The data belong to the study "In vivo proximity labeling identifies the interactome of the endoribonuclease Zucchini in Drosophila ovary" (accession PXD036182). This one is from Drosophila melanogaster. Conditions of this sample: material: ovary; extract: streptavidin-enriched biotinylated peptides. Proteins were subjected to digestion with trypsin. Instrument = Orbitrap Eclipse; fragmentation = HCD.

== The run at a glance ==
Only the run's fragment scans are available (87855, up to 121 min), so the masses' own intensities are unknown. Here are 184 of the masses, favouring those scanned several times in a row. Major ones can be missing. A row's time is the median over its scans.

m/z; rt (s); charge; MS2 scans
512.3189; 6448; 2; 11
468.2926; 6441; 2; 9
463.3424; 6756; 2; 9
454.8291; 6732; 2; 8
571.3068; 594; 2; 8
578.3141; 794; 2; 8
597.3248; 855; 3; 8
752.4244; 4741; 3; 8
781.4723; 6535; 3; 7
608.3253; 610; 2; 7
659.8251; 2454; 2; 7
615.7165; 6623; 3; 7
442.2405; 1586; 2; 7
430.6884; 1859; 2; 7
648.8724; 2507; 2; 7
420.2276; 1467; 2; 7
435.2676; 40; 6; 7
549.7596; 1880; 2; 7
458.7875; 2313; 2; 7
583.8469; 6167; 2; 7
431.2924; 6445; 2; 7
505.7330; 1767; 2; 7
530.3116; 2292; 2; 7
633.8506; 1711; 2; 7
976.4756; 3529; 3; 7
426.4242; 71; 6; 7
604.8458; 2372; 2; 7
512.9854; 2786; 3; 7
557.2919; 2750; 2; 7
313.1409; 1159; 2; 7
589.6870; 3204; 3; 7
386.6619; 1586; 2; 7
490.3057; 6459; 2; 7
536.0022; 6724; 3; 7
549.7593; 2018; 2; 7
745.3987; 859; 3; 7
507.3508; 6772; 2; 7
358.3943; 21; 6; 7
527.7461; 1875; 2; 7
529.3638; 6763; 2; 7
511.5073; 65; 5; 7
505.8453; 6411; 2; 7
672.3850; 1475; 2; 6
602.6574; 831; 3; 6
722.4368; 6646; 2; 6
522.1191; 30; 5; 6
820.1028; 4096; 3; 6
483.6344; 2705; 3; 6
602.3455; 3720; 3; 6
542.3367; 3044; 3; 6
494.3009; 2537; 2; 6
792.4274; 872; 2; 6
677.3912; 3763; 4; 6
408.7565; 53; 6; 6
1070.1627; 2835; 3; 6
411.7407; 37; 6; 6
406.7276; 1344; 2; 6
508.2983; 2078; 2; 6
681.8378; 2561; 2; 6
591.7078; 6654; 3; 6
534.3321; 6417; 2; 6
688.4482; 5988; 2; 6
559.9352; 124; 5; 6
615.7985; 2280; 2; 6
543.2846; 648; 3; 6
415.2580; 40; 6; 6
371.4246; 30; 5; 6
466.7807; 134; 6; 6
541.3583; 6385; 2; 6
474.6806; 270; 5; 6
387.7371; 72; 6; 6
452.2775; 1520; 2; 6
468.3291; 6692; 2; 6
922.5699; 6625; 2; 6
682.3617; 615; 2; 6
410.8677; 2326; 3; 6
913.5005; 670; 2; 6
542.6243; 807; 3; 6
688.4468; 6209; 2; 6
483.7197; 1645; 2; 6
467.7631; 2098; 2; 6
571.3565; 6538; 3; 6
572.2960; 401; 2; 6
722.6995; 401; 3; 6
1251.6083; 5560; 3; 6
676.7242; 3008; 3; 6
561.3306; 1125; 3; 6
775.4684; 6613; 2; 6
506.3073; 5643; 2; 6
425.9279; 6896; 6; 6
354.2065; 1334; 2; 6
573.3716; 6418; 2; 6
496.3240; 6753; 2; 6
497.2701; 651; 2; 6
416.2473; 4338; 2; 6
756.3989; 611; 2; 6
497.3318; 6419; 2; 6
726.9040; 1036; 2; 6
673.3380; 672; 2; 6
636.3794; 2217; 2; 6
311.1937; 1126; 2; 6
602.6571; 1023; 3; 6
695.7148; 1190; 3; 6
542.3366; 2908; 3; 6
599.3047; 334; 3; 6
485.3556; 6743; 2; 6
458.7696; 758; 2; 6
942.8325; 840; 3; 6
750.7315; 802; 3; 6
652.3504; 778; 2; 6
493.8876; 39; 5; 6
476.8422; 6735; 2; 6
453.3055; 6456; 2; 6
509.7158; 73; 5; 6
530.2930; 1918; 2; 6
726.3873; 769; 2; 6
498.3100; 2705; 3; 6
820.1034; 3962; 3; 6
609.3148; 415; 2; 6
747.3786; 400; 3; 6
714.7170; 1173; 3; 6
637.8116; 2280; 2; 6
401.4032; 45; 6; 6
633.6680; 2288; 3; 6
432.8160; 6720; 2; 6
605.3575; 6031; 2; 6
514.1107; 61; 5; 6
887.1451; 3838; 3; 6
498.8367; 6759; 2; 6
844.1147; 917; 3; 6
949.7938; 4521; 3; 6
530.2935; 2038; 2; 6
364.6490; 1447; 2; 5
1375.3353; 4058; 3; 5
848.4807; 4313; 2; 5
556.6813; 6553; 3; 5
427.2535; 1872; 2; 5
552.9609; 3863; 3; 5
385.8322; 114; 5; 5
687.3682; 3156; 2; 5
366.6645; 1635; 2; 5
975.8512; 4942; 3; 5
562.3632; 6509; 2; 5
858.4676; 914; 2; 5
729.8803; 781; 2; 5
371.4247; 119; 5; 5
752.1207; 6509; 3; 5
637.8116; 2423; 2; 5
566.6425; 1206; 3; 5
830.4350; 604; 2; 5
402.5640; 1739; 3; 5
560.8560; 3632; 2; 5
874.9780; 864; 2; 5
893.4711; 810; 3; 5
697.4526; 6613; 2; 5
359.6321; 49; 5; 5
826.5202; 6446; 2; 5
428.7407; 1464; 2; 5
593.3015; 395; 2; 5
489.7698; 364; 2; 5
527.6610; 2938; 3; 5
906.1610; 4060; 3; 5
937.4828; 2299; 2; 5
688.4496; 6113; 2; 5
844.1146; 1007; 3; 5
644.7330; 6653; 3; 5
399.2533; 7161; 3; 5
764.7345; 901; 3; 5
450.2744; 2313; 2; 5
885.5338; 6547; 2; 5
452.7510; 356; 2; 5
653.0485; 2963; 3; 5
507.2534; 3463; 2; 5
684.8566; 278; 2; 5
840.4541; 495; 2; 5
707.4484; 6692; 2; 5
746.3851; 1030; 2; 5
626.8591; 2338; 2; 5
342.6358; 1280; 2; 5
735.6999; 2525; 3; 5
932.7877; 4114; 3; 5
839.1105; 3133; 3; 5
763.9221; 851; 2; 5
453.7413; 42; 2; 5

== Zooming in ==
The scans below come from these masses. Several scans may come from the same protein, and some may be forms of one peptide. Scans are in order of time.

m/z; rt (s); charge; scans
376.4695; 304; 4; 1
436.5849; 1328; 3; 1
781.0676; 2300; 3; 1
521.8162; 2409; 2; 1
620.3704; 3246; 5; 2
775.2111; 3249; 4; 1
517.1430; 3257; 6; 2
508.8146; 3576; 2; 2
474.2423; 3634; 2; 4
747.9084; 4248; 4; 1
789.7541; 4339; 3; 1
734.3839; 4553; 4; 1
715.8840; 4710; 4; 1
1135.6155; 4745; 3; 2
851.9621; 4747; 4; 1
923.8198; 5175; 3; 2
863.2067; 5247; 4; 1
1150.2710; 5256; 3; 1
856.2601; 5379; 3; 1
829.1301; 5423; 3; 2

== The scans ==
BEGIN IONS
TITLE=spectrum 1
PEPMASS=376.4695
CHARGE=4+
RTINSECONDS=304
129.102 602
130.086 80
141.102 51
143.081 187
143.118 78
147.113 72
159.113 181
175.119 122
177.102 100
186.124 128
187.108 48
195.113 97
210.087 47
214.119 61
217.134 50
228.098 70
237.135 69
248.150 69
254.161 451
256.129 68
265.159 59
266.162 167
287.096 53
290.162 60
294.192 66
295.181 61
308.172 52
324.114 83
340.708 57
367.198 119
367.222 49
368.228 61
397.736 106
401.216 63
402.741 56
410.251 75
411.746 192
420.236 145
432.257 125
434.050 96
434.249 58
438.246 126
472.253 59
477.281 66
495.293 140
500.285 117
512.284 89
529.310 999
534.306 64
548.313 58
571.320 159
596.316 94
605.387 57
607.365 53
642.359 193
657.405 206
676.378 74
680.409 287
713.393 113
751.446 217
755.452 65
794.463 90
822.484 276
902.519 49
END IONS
Peaks accounted for:
| m/z | ion |
|---|---|
| 175.119 | y1 +R |
| 432.257 | y4 +GSL |
| 529.310 | y5 +P |
| 265.159 | y5(2+) |
| 657.405 | y6 +K |
| 794.463 | y7 +H |
| 397.736 | y7(2+) |
| 254.161 | b2 +RP |
| 438.246 | b4 +PS |
| 596.316 | b6 +TG |
| 512.284 | y5-NH3 |
| 237.135 | b2-NH3 |
| 420.236 | b4-H2O |
| 410.251 | a4 |
| 308.172 | int GIH |
Candidate: RPPSTGIHKPGSLR
Estimated confidence: firm
Probably mixed in: VKGGSAAAAASSVAAGKKGYK (5+, m/z 376.61): y1 147.113, y3 367.198, y4 495.293, b6 500.285, b7 571.320, b8 642.359, y6 680.409, b9 713.393, y7 751.446, y8 822.484

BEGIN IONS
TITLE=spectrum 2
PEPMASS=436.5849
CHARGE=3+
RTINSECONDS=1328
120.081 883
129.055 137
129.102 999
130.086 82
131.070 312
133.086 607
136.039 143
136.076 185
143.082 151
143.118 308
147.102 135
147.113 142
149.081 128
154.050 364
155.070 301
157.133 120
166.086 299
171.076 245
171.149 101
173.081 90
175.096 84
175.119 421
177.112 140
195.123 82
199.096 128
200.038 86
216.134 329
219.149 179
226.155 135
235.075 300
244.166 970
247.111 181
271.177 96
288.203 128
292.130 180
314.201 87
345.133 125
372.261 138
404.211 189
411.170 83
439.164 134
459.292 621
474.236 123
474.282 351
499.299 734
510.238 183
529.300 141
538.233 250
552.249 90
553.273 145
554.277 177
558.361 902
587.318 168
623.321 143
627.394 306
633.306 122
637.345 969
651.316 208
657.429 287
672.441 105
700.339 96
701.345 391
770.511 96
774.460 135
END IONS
Peaks accounted for:
| m/z | ion |
|---|---|
| 147.113 | y1 +K |
| 244.166 | y2 +P |
| 372.261 | y3 +K |
| 459.292 | y4 +S |
| 558.361 | y5 +V |
| 657.429 | y6 +V |
| 770.511 | y7 +L |
| 247.111 | b2 +VM[Oxidation] |
| 538.233 | b5 +SGF |
| 651.316 | b6 +L |
| 129.102 | y1-H2O |
| 130.086 | y1-NH3 |
| 226.155 | y2-H2O |
| 474.236 | b5-CH4SO |
| 587.318 | b6-CH4SO |
| 633.306 | b6-H2O |
| 510.238 | a5 |
| 623.321 | a6 |
| 292.130 | int SGF |
| 439.164 | int M[Oxidation]SGF |
| 120.081 | immonium F |
Candidate: VM[Oxidation]SGFLVVSKPK
Estimated confidence: firm

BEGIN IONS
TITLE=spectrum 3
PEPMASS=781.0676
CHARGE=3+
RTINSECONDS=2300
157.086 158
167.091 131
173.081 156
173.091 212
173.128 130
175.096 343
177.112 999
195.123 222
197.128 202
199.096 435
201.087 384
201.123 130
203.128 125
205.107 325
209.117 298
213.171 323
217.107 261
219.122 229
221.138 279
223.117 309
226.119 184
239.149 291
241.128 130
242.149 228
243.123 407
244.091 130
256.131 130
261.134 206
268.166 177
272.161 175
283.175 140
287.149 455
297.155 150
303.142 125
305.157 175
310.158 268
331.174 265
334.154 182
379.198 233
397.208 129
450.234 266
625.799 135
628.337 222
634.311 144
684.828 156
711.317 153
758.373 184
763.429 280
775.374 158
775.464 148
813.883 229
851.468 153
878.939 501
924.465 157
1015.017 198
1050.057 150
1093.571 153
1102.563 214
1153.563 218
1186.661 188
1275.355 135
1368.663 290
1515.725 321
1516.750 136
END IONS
Peaks accounted for:
| m/z | ion |
|---|---|
| 924.465 | y7 |
| 1153.563 | y9 +TQ |
| 634.311 | y10(2+) +N |
| 1368.663 | y11 +T |
| 684.828 | y11(2+) |
| 1515.725 | y12 +F |
| 758.373 | y12(2+) |
| 878.939 | y14(2+) +LQ |
| 201.087 | b2 +EA |
| 625.799 | y10-NH3(2+) |
| 813.883 | y13-NH3(2+) |
| 397.208 | b4-H2O |
| 173.091 | a2 |
| 272.161 | int TAV |
Candidate: EAITAVLQFTNTQQQQQQHK
Estimated confidence: good

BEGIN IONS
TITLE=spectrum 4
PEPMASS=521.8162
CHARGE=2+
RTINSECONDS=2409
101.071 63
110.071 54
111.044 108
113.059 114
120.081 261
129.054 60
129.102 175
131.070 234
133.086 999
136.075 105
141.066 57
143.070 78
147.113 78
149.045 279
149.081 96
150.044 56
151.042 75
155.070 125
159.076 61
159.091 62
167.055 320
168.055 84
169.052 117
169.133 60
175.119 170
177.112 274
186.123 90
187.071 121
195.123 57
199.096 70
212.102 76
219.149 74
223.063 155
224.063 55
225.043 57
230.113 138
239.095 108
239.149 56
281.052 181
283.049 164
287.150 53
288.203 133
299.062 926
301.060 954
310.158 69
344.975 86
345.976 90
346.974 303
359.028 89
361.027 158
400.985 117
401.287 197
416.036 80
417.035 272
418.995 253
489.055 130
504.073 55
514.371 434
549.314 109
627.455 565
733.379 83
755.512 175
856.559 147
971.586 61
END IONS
Peaks accounted for:
| m/z | ion |
|---|---|
| 175.119 | y1 +R |
| 288.203 | y2 +L |
| 401.287 | y3 +L |
| 514.371 | y4 +L |
| 627.455 | y5 +L |
| 755.512 | y6 +Q |
| 856.559 | y7 +T |
| 971.586 | y8 +D |
| 187.071 | b2 +AD |
| 159.076 | a2 |
| 101.071 | immonium Q |
Candidate: ADTQLLLLR
Estimated confidence: firm

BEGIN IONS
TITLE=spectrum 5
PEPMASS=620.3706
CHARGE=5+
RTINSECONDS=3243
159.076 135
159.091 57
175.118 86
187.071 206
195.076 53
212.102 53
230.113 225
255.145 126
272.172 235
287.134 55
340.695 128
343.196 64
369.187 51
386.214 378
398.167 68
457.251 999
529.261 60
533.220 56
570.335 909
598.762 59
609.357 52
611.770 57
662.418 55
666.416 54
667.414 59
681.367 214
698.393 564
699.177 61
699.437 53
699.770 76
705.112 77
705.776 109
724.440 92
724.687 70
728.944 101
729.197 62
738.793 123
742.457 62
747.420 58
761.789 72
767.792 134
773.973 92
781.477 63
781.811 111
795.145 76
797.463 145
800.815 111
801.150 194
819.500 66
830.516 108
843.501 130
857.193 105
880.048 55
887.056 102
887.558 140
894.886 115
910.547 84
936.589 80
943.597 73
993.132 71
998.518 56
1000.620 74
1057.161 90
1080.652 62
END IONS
Peaks accounted for:
| m/z | ion |
|---|---|
| 175.118 | y1 +R |
| 272.172 | y2 +P |
| 386.214 | y3 +N |
| 457.251 | y4 +A |
| 570.335 | y5 +L |
| 698.393 | y6 +Q |
| 797.463 | y7 +V |
| 910.547 | y8 +L |
| 1080.652 | y10 +GL |
| 609.357 | y11(2+) +H |
| 781.811 | y21(3+) |
| 819.500 | y22(3+) +L |
| 857.193 | y23(3+) +L |
| 894.886 | y24(3+) +L |
| 187.071 | b2 +AD |
| 529.261 | b5 +TQL |
| 767.792 | b21(3+) |
| 800.815 | b22(3+) +V |
| 843.501 | b23(3+) +Q |
| 255.145 | y2-NH3 |
| 369.187 | y3-NH3 |
| 681.367 | y6-NH3 |
| 398.167 | b4-H2O |
| 159.076 | a2 |
| 212.102 | int NP |
| 230.113 | int TQ |
| 343.196 | int TQL |
| 801.150 | b22(3+) M+1 |
Candidate: ADTQLLLLRLTKGEISKHGLLVQLANPR
Estimated confidence: firm

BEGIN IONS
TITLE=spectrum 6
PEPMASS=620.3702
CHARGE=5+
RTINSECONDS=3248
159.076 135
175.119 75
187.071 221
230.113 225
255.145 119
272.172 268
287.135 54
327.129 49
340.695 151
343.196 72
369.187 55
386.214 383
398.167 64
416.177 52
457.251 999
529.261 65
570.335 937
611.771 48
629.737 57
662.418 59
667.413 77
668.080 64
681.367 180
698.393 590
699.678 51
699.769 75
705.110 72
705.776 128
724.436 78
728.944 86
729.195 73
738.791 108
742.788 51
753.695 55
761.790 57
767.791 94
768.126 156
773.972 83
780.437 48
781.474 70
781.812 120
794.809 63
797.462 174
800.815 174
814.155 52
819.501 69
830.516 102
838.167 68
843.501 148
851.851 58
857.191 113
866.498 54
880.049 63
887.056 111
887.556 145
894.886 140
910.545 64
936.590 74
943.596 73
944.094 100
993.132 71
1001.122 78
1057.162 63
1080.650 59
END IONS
Same precursor as scan 5 and at about the same time. Shared peaks include that scan's y5, y6, y7, y8, y10, y22(3+), y23(3+) and y24(3+).
Peaks accounted for:
| m/z | ion |
|---|---|
| 175.119 | y1 +R |
| 272.172 | y2 +P |
| 386.214 | y3 +N |
| 457.251 | y4 +A |
| 570.335 | y5 +L |
| 698.393 | y6 +Q |
| 797.462 | y7 +V |
| 910.545 | y8 +L |
| 1080.650 | y10 +GL |
| 866.498 | y16(2+) |
| 819.501 | y22(3+) |
| 857.191 | y23(3+) +L |
| 894.886 | y24(3+) +L |
| 187.071 | b2 +AD |
| 416.177 | b4 +TQ |
| 529.261 | b5 +L |
| 767.791 | b21(3+) |
| 800.815 | b22(3+) +V |
| 843.501 | b23(3+) +Q |
| 255.145 | y2-NH3 |
| 369.187 | y3-NH3 |
| 681.367 | y6-NH3 |
| 780.437 | y7-NH3 |
| 398.167 | b4-H2O |
| 159.076 | a2 |
| 230.113 | int TQ |
| 343.196 | int TQL |
| 768.126 | b21(3+) M+1 |
Candidate: ADTQLLLLRLTKGEISKHGLLVQLANPR
Estimated confidence: firm

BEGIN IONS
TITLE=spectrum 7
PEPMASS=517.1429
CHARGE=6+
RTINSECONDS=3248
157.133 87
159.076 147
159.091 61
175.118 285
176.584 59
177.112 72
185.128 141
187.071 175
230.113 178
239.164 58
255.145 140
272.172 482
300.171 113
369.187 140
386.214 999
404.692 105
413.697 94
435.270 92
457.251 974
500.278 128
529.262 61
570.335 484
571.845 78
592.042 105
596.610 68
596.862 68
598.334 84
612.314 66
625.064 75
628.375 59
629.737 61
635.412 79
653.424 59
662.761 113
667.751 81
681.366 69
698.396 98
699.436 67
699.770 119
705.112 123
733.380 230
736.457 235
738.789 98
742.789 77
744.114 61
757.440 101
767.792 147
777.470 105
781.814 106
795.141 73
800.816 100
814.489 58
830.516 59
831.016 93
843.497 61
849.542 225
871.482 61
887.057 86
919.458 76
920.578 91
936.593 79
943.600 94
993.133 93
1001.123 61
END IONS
The same neutral mass as scan 6, at another charge and at about the same time. Shared peaks include that scan's b22(3+), b23(3+), y1, y2, y3, y4, y5 and y6.
Peaks accounted for:
| m/z | ion |
|---|---|
| 175.118 | y1 +R |
| 272.172 | y2 +P |
| 386.214 | y3 +N |
| 457.251 | y4 +A |
| 570.335 | y5 +L |
| 698.396 | y6 +Q |
| 744.114 | y20(3+) |
| 187.071 | b2 +AD |
| 529.262 | b5 +TQL |
| 767.792 | b21(3+) |
| 800.816 | b22(3+) +V |
| 843.497 | b23(3+) +Q |
| 255.145 | y2-NH3 |
| 369.187 | y3-NH3 |
| 681.366 | y6-NH3 |
| 159.076 | a2 |
| 230.113 | int TQ |
Candidate: ADTQLLLLRLTKGEISKHGLLVQLANPR
Estimated confidence: good
Probably mixed in: LAITLVYLK (2+, m/z 517.34): b2 185.128, y5 635.412, y6 736.457, y7 849.542, y8 920.578

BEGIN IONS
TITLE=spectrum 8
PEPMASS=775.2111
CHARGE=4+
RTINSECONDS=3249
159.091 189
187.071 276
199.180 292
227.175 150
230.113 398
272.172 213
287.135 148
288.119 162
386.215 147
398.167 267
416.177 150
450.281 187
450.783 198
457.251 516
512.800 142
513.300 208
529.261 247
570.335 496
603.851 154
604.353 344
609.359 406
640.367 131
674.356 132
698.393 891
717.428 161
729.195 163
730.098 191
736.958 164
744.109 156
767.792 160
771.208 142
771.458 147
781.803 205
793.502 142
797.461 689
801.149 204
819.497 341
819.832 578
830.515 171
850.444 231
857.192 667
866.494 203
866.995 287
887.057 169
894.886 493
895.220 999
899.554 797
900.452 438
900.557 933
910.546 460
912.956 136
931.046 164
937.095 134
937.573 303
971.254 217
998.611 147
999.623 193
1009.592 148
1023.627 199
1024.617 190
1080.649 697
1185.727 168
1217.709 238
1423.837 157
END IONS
The same neutral mass as scan 6, at another charge and at about the same time. Shared peaks include that scan's y6, y7, y8, y10, y16(2+), y22(3+), y23(3+) and y24(3+).
Peaks accounted for:
| m/z | ion |
|---|---|
| 272.172 | y2 +PR |
| 386.215 | y3 +N |
| 457.251 | y4 +A |
| 570.335 | y5 +L |
| 698.393 | y6 +Q |
| 797.461 | y7 +V |
| 910.546 | y8 +L |
| 1023.627 | y9 +L |
| 1080.649 | y10 +G |
| 1217.709 | y11 +H |
| 609.359 | y11(2+) |
| 866.494 | y16(2+) |
| 744.109 | y20(3+) |
| 781.803 | y21(3+) +L |
| 819.497 | y22(3+) +L |
| 857.192 | y23(3+) +L |
| 894.886 | y24(3+) +L |
| 937.573 | y25(3+) +Q |
| 971.254 | y26(3+) +T |
| 187.071 | b2 +AD |
| 288.119 | b3 +T |
| 416.177 | b4 +Q |
| 529.261 | b5 +L |
| 1024.617 | b9 |
| 1009.592 | b18(2+) |
| 730.098 | b20(3+) +GL |
| 767.792 | b21(3+) +L |
| 398.167 | b4-H2O |
| 199.180 | int LL-CO |
| 227.175 | int LL |
| 230.113 | int TQ |
| 819.832 | y22(3+) M+1 |
| 866.995 | y16(2+) M+1 |
| 895.220 | y24(3+) M+1 |
Candidate: ADTQLLLLRLTKGEISKHGLLVQLANPR
Estimated confidence: firm

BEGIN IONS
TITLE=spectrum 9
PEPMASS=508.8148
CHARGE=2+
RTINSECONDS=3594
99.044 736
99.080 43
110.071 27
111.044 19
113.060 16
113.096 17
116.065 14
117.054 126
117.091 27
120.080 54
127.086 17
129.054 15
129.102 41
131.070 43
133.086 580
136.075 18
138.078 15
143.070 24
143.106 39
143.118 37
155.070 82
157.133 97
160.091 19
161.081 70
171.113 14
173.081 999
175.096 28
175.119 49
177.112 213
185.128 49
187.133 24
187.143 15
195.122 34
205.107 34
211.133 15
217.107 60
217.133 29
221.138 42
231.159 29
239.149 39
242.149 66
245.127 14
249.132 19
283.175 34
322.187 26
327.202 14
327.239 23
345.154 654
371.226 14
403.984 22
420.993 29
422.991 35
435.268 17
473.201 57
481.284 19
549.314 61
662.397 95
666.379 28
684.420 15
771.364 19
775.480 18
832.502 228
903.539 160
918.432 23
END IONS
Peaks accounted for:
| m/z | ion |
|---|---|
| 175.119 | y1 +R |
| 435.268 | y3 +FI |
| 549.314 | y4 +N |
| 662.397 | y5 +L |
| 775.480 | y6 +L |
| 832.502 | y7 +G |
| 903.539 | y8 +A |
| 185.128 | b2 +IA |
| 242.149 | b3 +G |
| 157.133 | a2 |
| 120.080 | immonium F |
Candidate: IAGLLNFIR
Estimated confidence: firm

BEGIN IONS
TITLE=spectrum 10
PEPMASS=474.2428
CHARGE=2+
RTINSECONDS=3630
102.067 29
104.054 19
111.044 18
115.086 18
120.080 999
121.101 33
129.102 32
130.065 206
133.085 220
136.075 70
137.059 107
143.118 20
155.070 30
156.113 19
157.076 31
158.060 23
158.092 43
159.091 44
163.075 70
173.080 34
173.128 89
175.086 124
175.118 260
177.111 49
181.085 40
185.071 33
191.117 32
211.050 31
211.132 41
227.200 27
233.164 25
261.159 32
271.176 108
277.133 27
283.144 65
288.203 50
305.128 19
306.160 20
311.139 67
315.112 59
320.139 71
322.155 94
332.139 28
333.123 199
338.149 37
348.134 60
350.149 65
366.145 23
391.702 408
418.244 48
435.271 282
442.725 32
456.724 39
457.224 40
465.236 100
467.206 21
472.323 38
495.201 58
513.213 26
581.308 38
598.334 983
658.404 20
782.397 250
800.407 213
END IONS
Peaks accounted for: none
Candidate: no confident match

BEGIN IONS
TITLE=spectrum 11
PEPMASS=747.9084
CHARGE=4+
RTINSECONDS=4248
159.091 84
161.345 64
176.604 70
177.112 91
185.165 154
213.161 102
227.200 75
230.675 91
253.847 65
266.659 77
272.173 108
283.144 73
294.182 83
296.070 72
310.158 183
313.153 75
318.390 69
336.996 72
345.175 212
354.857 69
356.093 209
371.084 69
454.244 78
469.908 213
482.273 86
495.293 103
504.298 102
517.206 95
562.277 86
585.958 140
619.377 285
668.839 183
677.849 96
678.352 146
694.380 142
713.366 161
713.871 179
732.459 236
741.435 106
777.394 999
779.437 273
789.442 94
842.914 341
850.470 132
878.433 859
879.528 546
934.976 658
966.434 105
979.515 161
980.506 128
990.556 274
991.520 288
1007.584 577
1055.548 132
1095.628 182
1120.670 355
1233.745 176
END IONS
Peaks accounted for:
| m/z | ion |
|---|---|
| 619.377 | y6 |
| 732.459 | y7 +I |
| 879.528 | y8 +F |
| 1007.584 | y9 +Q |
| 504.298 | y9(2+) |
| 1120.670 | y10 +L |
| 1233.745 | y11 +L |
| 482.273 | b4 |
| 677.849 | b12(2+) |
| 713.366 | b13(2+) +A |
| 777.394 | b14(2+) +Q |
| 842.914 | b15(2+) +M |
| 562.277 | b15(3+) |
| 878.433 | b16(2+) +A |
| 585.958 | b16(3+) |
| 934.976 | b17(2+) +L |
| 991.520 | b18(2+) +L |
| 1055.548 | b19(2+) +Q |
| 990.556 | y9-NH3 |
| 495.293 | y9-H2O(2+) |
| 668.839 | b12-H2O(2+) |
| 345.175 | int ISSG |
| 678.352 | b12(2+) M+1 |
| 713.871 | b13(2+) M+1 |
Candidate: LRPDRVAMQDATAQMALLQFISSGLKK
Estimated confidence: good

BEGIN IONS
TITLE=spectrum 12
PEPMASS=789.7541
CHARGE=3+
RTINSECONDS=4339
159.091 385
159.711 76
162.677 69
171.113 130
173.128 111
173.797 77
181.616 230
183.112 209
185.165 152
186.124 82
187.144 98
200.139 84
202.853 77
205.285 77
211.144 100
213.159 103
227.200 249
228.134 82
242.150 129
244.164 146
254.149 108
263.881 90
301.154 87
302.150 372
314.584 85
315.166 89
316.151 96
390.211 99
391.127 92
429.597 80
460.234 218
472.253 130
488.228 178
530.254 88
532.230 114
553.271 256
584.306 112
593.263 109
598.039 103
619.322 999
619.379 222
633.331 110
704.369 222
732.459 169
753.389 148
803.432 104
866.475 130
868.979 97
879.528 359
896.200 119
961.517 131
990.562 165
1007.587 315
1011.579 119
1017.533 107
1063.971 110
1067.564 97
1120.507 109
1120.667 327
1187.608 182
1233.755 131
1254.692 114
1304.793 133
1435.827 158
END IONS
Relative to scan 11, the neutral mass is about 621.36 Da lighter. Recurring here: scan 11's y6, y7, y8, y9, y10 and y11.
Peaks accounted for:
| m/z | ion |
|---|---|
| 619.379 | y6 |
| 732.459 | y7 +I |
| 879.528 | y8 +F |
| 1007.587 | y9 +Q |
| 1120.667 | y10 +L |
| 1233.755 | y11 +L |
| 1304.793 | y12 +A |
| 1435.827 | y13 +M |
| 961.517 | y18(2+) |
| 171.113 | b2 +VA |
| 990.562 | y9-NH3 |
| 254.149 | b3-CH4SO |
| 391.127 | int M[Oxidation]QD |
Candidate: VAM[Oxidation]QDATAQMALLQFISSGLKK
Estimated confidence: good

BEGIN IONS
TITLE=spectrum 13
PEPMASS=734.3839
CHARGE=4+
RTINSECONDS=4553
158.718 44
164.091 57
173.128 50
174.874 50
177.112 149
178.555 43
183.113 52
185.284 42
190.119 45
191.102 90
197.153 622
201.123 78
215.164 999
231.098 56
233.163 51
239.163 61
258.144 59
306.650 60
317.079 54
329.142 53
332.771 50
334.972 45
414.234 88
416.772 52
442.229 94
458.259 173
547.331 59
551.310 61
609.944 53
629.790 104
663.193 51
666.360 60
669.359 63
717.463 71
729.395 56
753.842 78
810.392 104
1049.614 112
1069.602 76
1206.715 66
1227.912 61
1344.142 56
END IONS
Peaks accounted for:
| m/z | ion |
|---|---|
| 629.790 | y12(2+) |
| 753.842 | y14(2+) +TF |
| 810.392 | y15(2+) +L |
| 201.123 | b2 +LS |
| 1069.602 | b10 |
| 183.113 | b2-H2O |
| 173.128 | a2 |
Candidate: LSTVANRIVDVFLTFSSGNHTSADNLR
Estimated confidence: tentative

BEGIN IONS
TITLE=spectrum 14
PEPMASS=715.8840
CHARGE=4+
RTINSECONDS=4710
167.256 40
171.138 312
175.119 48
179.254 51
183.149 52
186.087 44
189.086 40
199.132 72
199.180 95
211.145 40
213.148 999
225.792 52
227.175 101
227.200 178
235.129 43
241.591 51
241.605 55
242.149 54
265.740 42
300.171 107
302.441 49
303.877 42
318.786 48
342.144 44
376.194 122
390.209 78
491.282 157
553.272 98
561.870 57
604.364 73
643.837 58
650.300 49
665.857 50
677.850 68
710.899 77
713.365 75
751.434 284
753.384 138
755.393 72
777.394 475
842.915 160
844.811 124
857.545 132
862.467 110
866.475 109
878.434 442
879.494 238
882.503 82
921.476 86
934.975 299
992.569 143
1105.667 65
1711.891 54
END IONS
Compared with scan 11, this peptide measures about 128.10 Da lighter. Shared peaks include scan 11's b12(2+), b13(2+), b14(2+), b15(2+), b16(2+) and b17(2+). Moved by the same mass: that scan's y6 to 491.282 (y5 here), y7 to 604.364 (y6 here), y8 to 751.434 (y7 here), y9 to 879.494 (y8 here), y10 to 992.569 (y9 here).
Peaks accounted for:
| m/z | ion |
|---|---|
| 491.282 | y5 |
| 604.364 | y6 +I |
| 751.434 | y7 +F |
| 879.494 | y8 +Q |
| 992.569 | y9 +L |
| 1105.667 | y10 +L |
| 677.850 | b12(2+) |
| 713.365 | b13(2+) +A |
| 777.394 | b14(2+) +Q |
| 842.915 | b15(2+) +M |
| 878.434 | b16(2+) +A |
| 934.975 | b17(2+) +L |
| 862.467 | y8-NH3 |
| 175.119 | b3-H2O(2+) |
Candidate: LRPDRVAMQDATAQMALLQFISSGLK
Estimated confidence: good

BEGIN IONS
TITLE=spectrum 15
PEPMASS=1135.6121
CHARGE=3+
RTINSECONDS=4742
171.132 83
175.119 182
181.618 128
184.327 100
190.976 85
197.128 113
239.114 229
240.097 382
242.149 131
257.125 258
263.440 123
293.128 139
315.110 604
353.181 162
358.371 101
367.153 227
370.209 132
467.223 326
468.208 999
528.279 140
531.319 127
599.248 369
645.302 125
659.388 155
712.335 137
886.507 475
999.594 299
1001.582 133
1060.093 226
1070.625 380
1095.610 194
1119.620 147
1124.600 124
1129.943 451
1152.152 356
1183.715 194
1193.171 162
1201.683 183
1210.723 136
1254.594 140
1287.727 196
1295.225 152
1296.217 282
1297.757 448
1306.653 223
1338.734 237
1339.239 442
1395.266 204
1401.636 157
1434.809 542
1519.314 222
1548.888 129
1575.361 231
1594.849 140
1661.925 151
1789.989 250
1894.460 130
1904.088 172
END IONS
Peaks accounted for:
| m/z | ion |
|---|---|
| 175.119 | y1 +R |
| 531.319 | y5 |
| 659.388 | y6 +Q |
| 886.507 | y8 +VQ |
| 999.594 | y9 +I |
| 1070.625 | y10 +A |
| 1183.715 | y11 +L |
| 1297.757 | y12 +N |
| 1434.809 | y13 +H |
| 1661.925 | y15 +NL |
| 1789.989 | y16 +Q |
| 1295.225 | y24(2+) |
| 1338.734 | y25(2+) +S |
| 1395.266 | y26(2+) +L |
| 257.125 | b2 +QQ |
| 370.209 | b3 +L |
| 239.114 | b2-H2O |
| 240.097 | b2-NH3 |
| 353.181 | b3-NH3 |
| 467.223 | b4-H2O |
| 468.208 | b4-NH3 |
| 599.248 | b5-NH3 |
| 712.335 | b6-NH3 |
| 1129.943 | precursor-NH3(3+) |
| 242.149 | int QL |
| 1339.239 | y25(2+) M+1 |
Candidate: QQLDMLSSTVIASQLQNLHNLAIVQQTLAAR
Estimated confidence: firm

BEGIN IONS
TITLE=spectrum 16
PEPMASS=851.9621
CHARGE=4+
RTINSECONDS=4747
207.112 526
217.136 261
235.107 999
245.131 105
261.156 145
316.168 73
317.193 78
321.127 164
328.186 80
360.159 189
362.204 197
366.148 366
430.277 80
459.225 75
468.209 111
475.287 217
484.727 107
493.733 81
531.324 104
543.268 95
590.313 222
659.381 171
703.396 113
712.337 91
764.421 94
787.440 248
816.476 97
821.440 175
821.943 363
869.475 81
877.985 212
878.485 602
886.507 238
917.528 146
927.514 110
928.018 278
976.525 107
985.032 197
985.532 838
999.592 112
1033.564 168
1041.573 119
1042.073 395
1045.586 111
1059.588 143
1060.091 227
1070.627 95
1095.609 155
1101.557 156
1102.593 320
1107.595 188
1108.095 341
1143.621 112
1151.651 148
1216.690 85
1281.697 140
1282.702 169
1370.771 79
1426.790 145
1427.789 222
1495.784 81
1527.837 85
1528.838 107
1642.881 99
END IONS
The same neutral mass as scan 15, at another charge and at about the same time. The peaks in common include that scan's y5, y6, y8, y9 and y10.
Peaks accounted for:
| m/z | ion |
|---|---|
| 317.193 | y3 +AAR |
| 430.277 | y4 +L |
| 531.324 | y5 +T |
| 659.381 | y6 +Q |
| 787.440 | y7 +Q |
| 886.507 | y8 +V |
| 999.592 | y9 +I |
| 1070.627 | y10 +A |
| 1059.588 | y19(2+) |
| 1151.651 | y21(2+) +IA |
| 869.475 | y8-NH3 |
| 468.209 | b4-NH3 |
| 712.337 | b6-NH3 |
| 1060.091 | y19(2+) M+1 |
Candidate: QQLDMLSSTVIASQLQNLHNLAIVQQTLAAR
Estimated confidence: good

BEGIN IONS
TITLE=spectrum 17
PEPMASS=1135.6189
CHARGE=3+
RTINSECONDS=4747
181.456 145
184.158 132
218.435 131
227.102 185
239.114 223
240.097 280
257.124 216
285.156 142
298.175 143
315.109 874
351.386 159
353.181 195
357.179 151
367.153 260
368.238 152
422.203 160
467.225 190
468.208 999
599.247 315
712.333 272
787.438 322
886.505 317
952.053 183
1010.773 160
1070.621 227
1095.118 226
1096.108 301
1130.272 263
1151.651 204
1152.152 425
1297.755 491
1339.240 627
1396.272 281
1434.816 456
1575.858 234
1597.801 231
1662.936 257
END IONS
Same neutral mass as scan 16, at another charge and at about the same time. Shared peaks include scan 16's y7, y8, y10 and y21(2+).
Peaks accounted for:
| m/z | ion |
|---|---|
| 787.438 | y7 |
| 886.505 | y8 +V |
| 1070.621 | y10 +AI |
| 1297.755 | y12 +NL |
| 1434.816 | y13 +H |
| 952.053 | y17(2+) |
| 1095.118 | y20(2+) +ASQ |
| 1151.651 | y21(2+) +I |
| 257.124 | b2 +QQ |
| 239.114 | b2-H2O |
| 240.097 | b2-NH3 |
| 353.181 | b3-NH3 |
| 467.225 | b4-H2O |
| 468.208 | b4-NH3 |
| 599.247 | b5-NH3 |
| 712.333 | b6-NH3 |
| 1597.801 | b15-H2O |
| 357.179 | int QLD |
| 1152.152 | y21(2+) M+1 |
Candidate: QQLDMLSSTVIASQLQNLHNLAIVQQTLAAR
Estimated confidence: good

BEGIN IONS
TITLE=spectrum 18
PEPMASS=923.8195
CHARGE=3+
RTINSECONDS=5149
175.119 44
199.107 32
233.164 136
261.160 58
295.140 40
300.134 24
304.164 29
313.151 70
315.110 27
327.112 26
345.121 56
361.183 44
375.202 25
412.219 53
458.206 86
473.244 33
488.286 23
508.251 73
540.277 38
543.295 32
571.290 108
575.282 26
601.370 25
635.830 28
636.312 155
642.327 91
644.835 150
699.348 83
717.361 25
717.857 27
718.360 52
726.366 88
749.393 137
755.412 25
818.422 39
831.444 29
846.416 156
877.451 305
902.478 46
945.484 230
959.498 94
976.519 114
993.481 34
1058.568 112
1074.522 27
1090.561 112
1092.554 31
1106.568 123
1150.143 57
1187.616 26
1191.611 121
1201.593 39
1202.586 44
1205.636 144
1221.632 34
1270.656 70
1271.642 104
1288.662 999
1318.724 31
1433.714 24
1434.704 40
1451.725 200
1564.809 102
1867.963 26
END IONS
Peaks accounted for:
| m/z | ion |
|---|---|
| 175.119 | y1 +R |
| 304.164 | y2 +E |
| 361.183 | y3 +G |
| 508.251 | y4 +F |
| 636.312 | y5 +Q |
| 749.393 | y6 +I |
| 375.202 | y6(2+) |
| 877.451 | y7 +Q |
| 976.519 | y8 +V |
| 1090.561 | y9 +N |
| 1191.611 | y10 +T |
| 1288.662 | y11 +P |
| 644.835 | y11(2+) |
| 1451.725 | y12 +Y |
| 726.366 | y12(2+) |
| 1564.809 | y13 +I |
| 1867.963 | y16 +GFV |
| 261.160 | b2 +FL |
| 718.360 | b6 |
| 831.444 | b7 +L |
| 902.478 | b8 +A |
| 959.498 | b9 +G |
| 1106.568 | b10 +F |
| 1205.636 | b11 +V |
| 1318.724 | b12 +I |
| 1270.656 | y11-H2O |
| 1271.642 | y11-NH3 |
| 635.830 | y11-H2O(2+) |
| 1433.714 | y12-H2O |
| 1434.704 | y12-NH3 |
| 717.361 | y12-H2O(2+) |
| 717.857 | y12-NH3(2+) |
| 1187.616 | b11-H2O |
| 233.164 | a2 |
| 199.107 | int PT |
| 295.140 | int PTN-H2O |
| 313.151 | int PTN |
| 327.112 | int PSC[Carbamidomethyl]-H2O |
| 345.121 | int PSC[Carbamidomethyl] |
| 412.219 | int PTNV |
| 458.206 | int LPSC[Carbamidomethyl] |
| 540.277 | int PTNVQ |
| 571.290 | int PSC[Carbamidomethyl]IL |
| 642.327 | int PSC[Carbamidomethyl]ILA |
Candidate: FLPSC[Carbamidomethyl]ILAGFVIYPTNVQIQFGER
Estimated confidence: firm

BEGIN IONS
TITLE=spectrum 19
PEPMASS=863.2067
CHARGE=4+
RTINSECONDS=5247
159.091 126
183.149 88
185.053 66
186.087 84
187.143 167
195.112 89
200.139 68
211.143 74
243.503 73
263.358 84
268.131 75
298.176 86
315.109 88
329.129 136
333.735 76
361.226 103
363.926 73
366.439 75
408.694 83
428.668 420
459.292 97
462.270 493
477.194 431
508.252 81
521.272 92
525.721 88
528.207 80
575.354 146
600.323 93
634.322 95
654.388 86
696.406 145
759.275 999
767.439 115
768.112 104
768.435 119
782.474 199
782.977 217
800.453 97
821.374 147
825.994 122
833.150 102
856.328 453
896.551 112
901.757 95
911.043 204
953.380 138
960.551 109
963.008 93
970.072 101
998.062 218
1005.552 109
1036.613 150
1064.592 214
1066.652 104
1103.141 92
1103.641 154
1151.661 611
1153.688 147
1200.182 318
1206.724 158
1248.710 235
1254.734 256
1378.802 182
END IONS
Peaks accounted for:
| m/z | ion |
|---|---|
| 462.270 | y4 |
| 575.354 | y5 +L |
| 1036.613 | y9 |
| 1206.724 | y11 +GL |
| 654.388 | y12(2+) +T |
| 1378.802 | y13 +A |
| 998.062 | y19(2+) |
| 1103.141 | y21(2+) +PL |
| 1151.661 | y22(2+) +P |
| 768.112 | y22(3+) |
| 1200.182 | y23(2+) +P |
| 800.453 | y23(3+) |
| 1248.710 | y24(2+) +P |
| 528.207 | b4 |
| 759.275 | b6 +C[Carbamidomethyl]A |
| 856.328 | b7 +P |
| 953.380 | b8 +P |
| 183.149 | int PL-CO |
| 195.112 | int PP |
| 211.143 | int PL |
| 329.129 | int PC[Carbamidomethyl]A |
| 159.091 | immonium W |
| 1103.641 | y21(2+) M+1 |
Candidate: WEDPC[Carbamidomethyl]APPPPPPLPTSAFLATGLGYLKLPAFK at M+1
Estimated confidence: good

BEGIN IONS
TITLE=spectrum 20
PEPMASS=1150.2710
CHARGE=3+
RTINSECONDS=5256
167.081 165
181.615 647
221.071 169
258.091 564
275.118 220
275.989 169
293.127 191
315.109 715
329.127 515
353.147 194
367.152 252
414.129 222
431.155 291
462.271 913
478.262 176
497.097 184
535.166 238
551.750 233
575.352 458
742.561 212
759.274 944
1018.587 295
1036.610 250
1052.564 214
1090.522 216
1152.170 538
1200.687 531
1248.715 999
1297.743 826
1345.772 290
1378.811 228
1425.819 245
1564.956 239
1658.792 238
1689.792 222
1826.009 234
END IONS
Peaks accounted for:
| m/z | ion |
|---|---|
| 462.271 | y4 |
| 575.352 | y5 +L |
| 1036.610 | y9 |
| 1378.811 | y13 |
| 1248.715 | y24(2+) |
| 1345.772 | y26(2+) +PP |
| 431.155 | b3 +WED |
| 759.274 | b6 +PC[Carbamidomethyl]A |
| 329.127 | int PC[Carbamidomethyl]A |
Candidate: WEDPC[Carbamidomethyl]APPPPPPLPTSAFLATGLGYLKLPAFK
Estimated confidence: tentative

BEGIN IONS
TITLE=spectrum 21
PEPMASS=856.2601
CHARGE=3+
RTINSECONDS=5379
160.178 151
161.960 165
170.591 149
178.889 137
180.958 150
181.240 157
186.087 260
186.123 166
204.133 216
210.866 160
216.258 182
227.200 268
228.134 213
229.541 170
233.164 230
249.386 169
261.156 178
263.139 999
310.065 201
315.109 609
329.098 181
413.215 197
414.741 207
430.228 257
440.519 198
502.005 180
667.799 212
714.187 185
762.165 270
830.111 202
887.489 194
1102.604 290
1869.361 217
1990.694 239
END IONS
Peaks accounted for: none
Candidate: none found

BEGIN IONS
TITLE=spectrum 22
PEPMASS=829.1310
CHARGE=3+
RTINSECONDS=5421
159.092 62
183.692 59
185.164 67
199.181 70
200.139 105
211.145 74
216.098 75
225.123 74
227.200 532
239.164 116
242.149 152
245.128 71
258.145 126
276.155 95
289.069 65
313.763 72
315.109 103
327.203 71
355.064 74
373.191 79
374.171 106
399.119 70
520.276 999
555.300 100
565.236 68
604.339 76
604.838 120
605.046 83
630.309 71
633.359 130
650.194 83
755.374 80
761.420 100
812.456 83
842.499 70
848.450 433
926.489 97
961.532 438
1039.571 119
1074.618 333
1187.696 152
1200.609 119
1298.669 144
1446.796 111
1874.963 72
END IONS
Peaks accounted for:
| m/z | ion |
|---|---|
| 276.155 | y2 +EK |
| 520.276 | y4 +PF |
| 633.359 | y5 +L |
| 761.420 | y6 +Q |
| 848.450 | y7 +S |
| 961.532 | y8 +L |
| 1074.618 | y9 +L |
| 1187.696 | y10 +I |
| 1446.796 | y12 +C[Carbamidomethyl]V |
| 242.149 | b2 +LQ |
| 812.456 | b7 |
| 926.489 | b8 +N |
| 1039.571 | b9 +L |
| 1298.669 | b11 +C[Carbamidomethyl]V |
| 258.145 | y2-H2O |
| 225.123 | b2-NH3 |
| 211.145 | int LP |
| 216.098 | int TN |
| 245.128 | int PF |
| 373.191 | int LC[Carbamidomethyl]V |
| 374.171 | int PFE |
Candidate: LQELTNLNLC[Carbamidomethyl]VILLSQLPFEK
Estimated confidence: firm

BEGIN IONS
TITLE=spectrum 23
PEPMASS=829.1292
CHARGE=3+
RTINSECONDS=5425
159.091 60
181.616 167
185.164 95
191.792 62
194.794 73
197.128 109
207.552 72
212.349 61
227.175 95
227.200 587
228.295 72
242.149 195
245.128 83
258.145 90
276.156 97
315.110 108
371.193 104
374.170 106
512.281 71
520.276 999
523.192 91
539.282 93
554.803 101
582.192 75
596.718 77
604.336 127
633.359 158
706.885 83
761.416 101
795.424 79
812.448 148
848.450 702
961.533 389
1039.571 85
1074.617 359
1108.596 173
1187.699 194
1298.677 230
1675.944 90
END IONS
The same precursor as scan 22 and at about the same time. Recurring here: scan 22's y2, y4, y5, y6, y7, y8, y9 and y10.
Peaks accounted for:
| m/z | ion |
|---|---|
| 276.156 | y2 +EK |
| 520.276 | y4 +PF |
| 633.359 | y5 +L |
| 761.416 | y6 +Q |
| 848.450 | y7 +S |
| 961.533 | y8 +L |
| 1074.617 | y9 +L |
| 1187.699 | y10 +I |
| 242.149 | b2 +LQ |
| 371.193 | b3 +E |
| 812.448 | b7 |
| 1039.571 | b9 +NL |
| 1298.677 | b11 +C[Carbamidomethyl]V |
| 258.145 | y2-H2O |
| 795.424 | b7-NH3 |
| 227.175 | int IL |
| 245.128 | int PF |
| 374.170 | int PFE |
Candidate: LQELTNLNLC[Carbamidomethyl]VILLSQLPFEK
Estimated confidence: firm

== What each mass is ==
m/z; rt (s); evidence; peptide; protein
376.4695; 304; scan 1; RPPSTGIHKPGSLR; cup
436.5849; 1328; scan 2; VM[Oxidation]SGFLVVSKPK; cup
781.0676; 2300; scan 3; EAITAVLQFTNTQQQQQQHK; cup
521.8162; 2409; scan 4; ADTQLLLLR; cup
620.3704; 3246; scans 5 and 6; ADTQLLLLRLTKGEISKHGLLVQLANPR; cup
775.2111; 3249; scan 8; ADTQLLLLRLTKGEISKHGLLVQLANPR; cup
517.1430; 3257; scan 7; ADTQLLLLRLTKGEISKHGLLVQLANPR; cup
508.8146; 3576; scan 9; IAGLLNFIR; Midasin (A8DYB0)
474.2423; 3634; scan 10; unknown; -
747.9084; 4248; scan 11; LRPDRVAMQDATAQMALLQFISSGLKK; mAcon1
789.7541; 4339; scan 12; VAM[Oxidation]QDATAQMALLQFISSGLKK; mAcon1
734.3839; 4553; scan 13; LSTVANRIVDVFLTFSSGNHTSADNLR (uncertain); Midasin (A8DYB0), if the peptide is right
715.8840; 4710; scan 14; LRPDRVAMQDATAQMALLQFISSGLK; mAcon1
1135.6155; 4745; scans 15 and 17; QQLDMLSSTVIASQLQNLHNLAIVQQTLAAR; cup
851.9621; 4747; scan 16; QQLDMLSSTVIASQLQNLHNLAIVQQTLAAR; cup
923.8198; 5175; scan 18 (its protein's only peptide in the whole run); FLPSC[Carbamidomethyl]ILAGFVIYPTNVQIQFGER; 2',5'-phosphodiesterase 12 (B5RJE2) (rests on one peptide)
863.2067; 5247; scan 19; WEDPC[Carbamidomethyl]APPPPPPLPTSAFLATGLGYLKLPAFK at M+1; cup
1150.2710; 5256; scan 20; WEDPC[Carbamidomethyl]APPPPPPLPTSAFLATGLGYLKLPAFK (uncertain); cup, if the peptide is right
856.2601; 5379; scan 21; unknown; -
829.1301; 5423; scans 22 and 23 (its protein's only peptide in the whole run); LQELTNLNLC[Carbamidomethyl]VILLSQLPFEK; Orc5 (rests on one peptide)

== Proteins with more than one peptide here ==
- Scans 1, 2, 3, 4, 5, 6, 7, 8, 15, 16, 17 and 19: 7 peptides of Protein cup (cup, Q9VMA3). These scans cover residues 91-122, 293-306, 538-549, 852-879 and 886-936 of its 1117 residues. Scan 20 may belong here too.
- Scans 11, 12 and 14: 3 peptides of Aconitate hydratase, mitochondrial (mAcon1, Q9VIE8). These scans cover residues 98-124 of its 787 residues.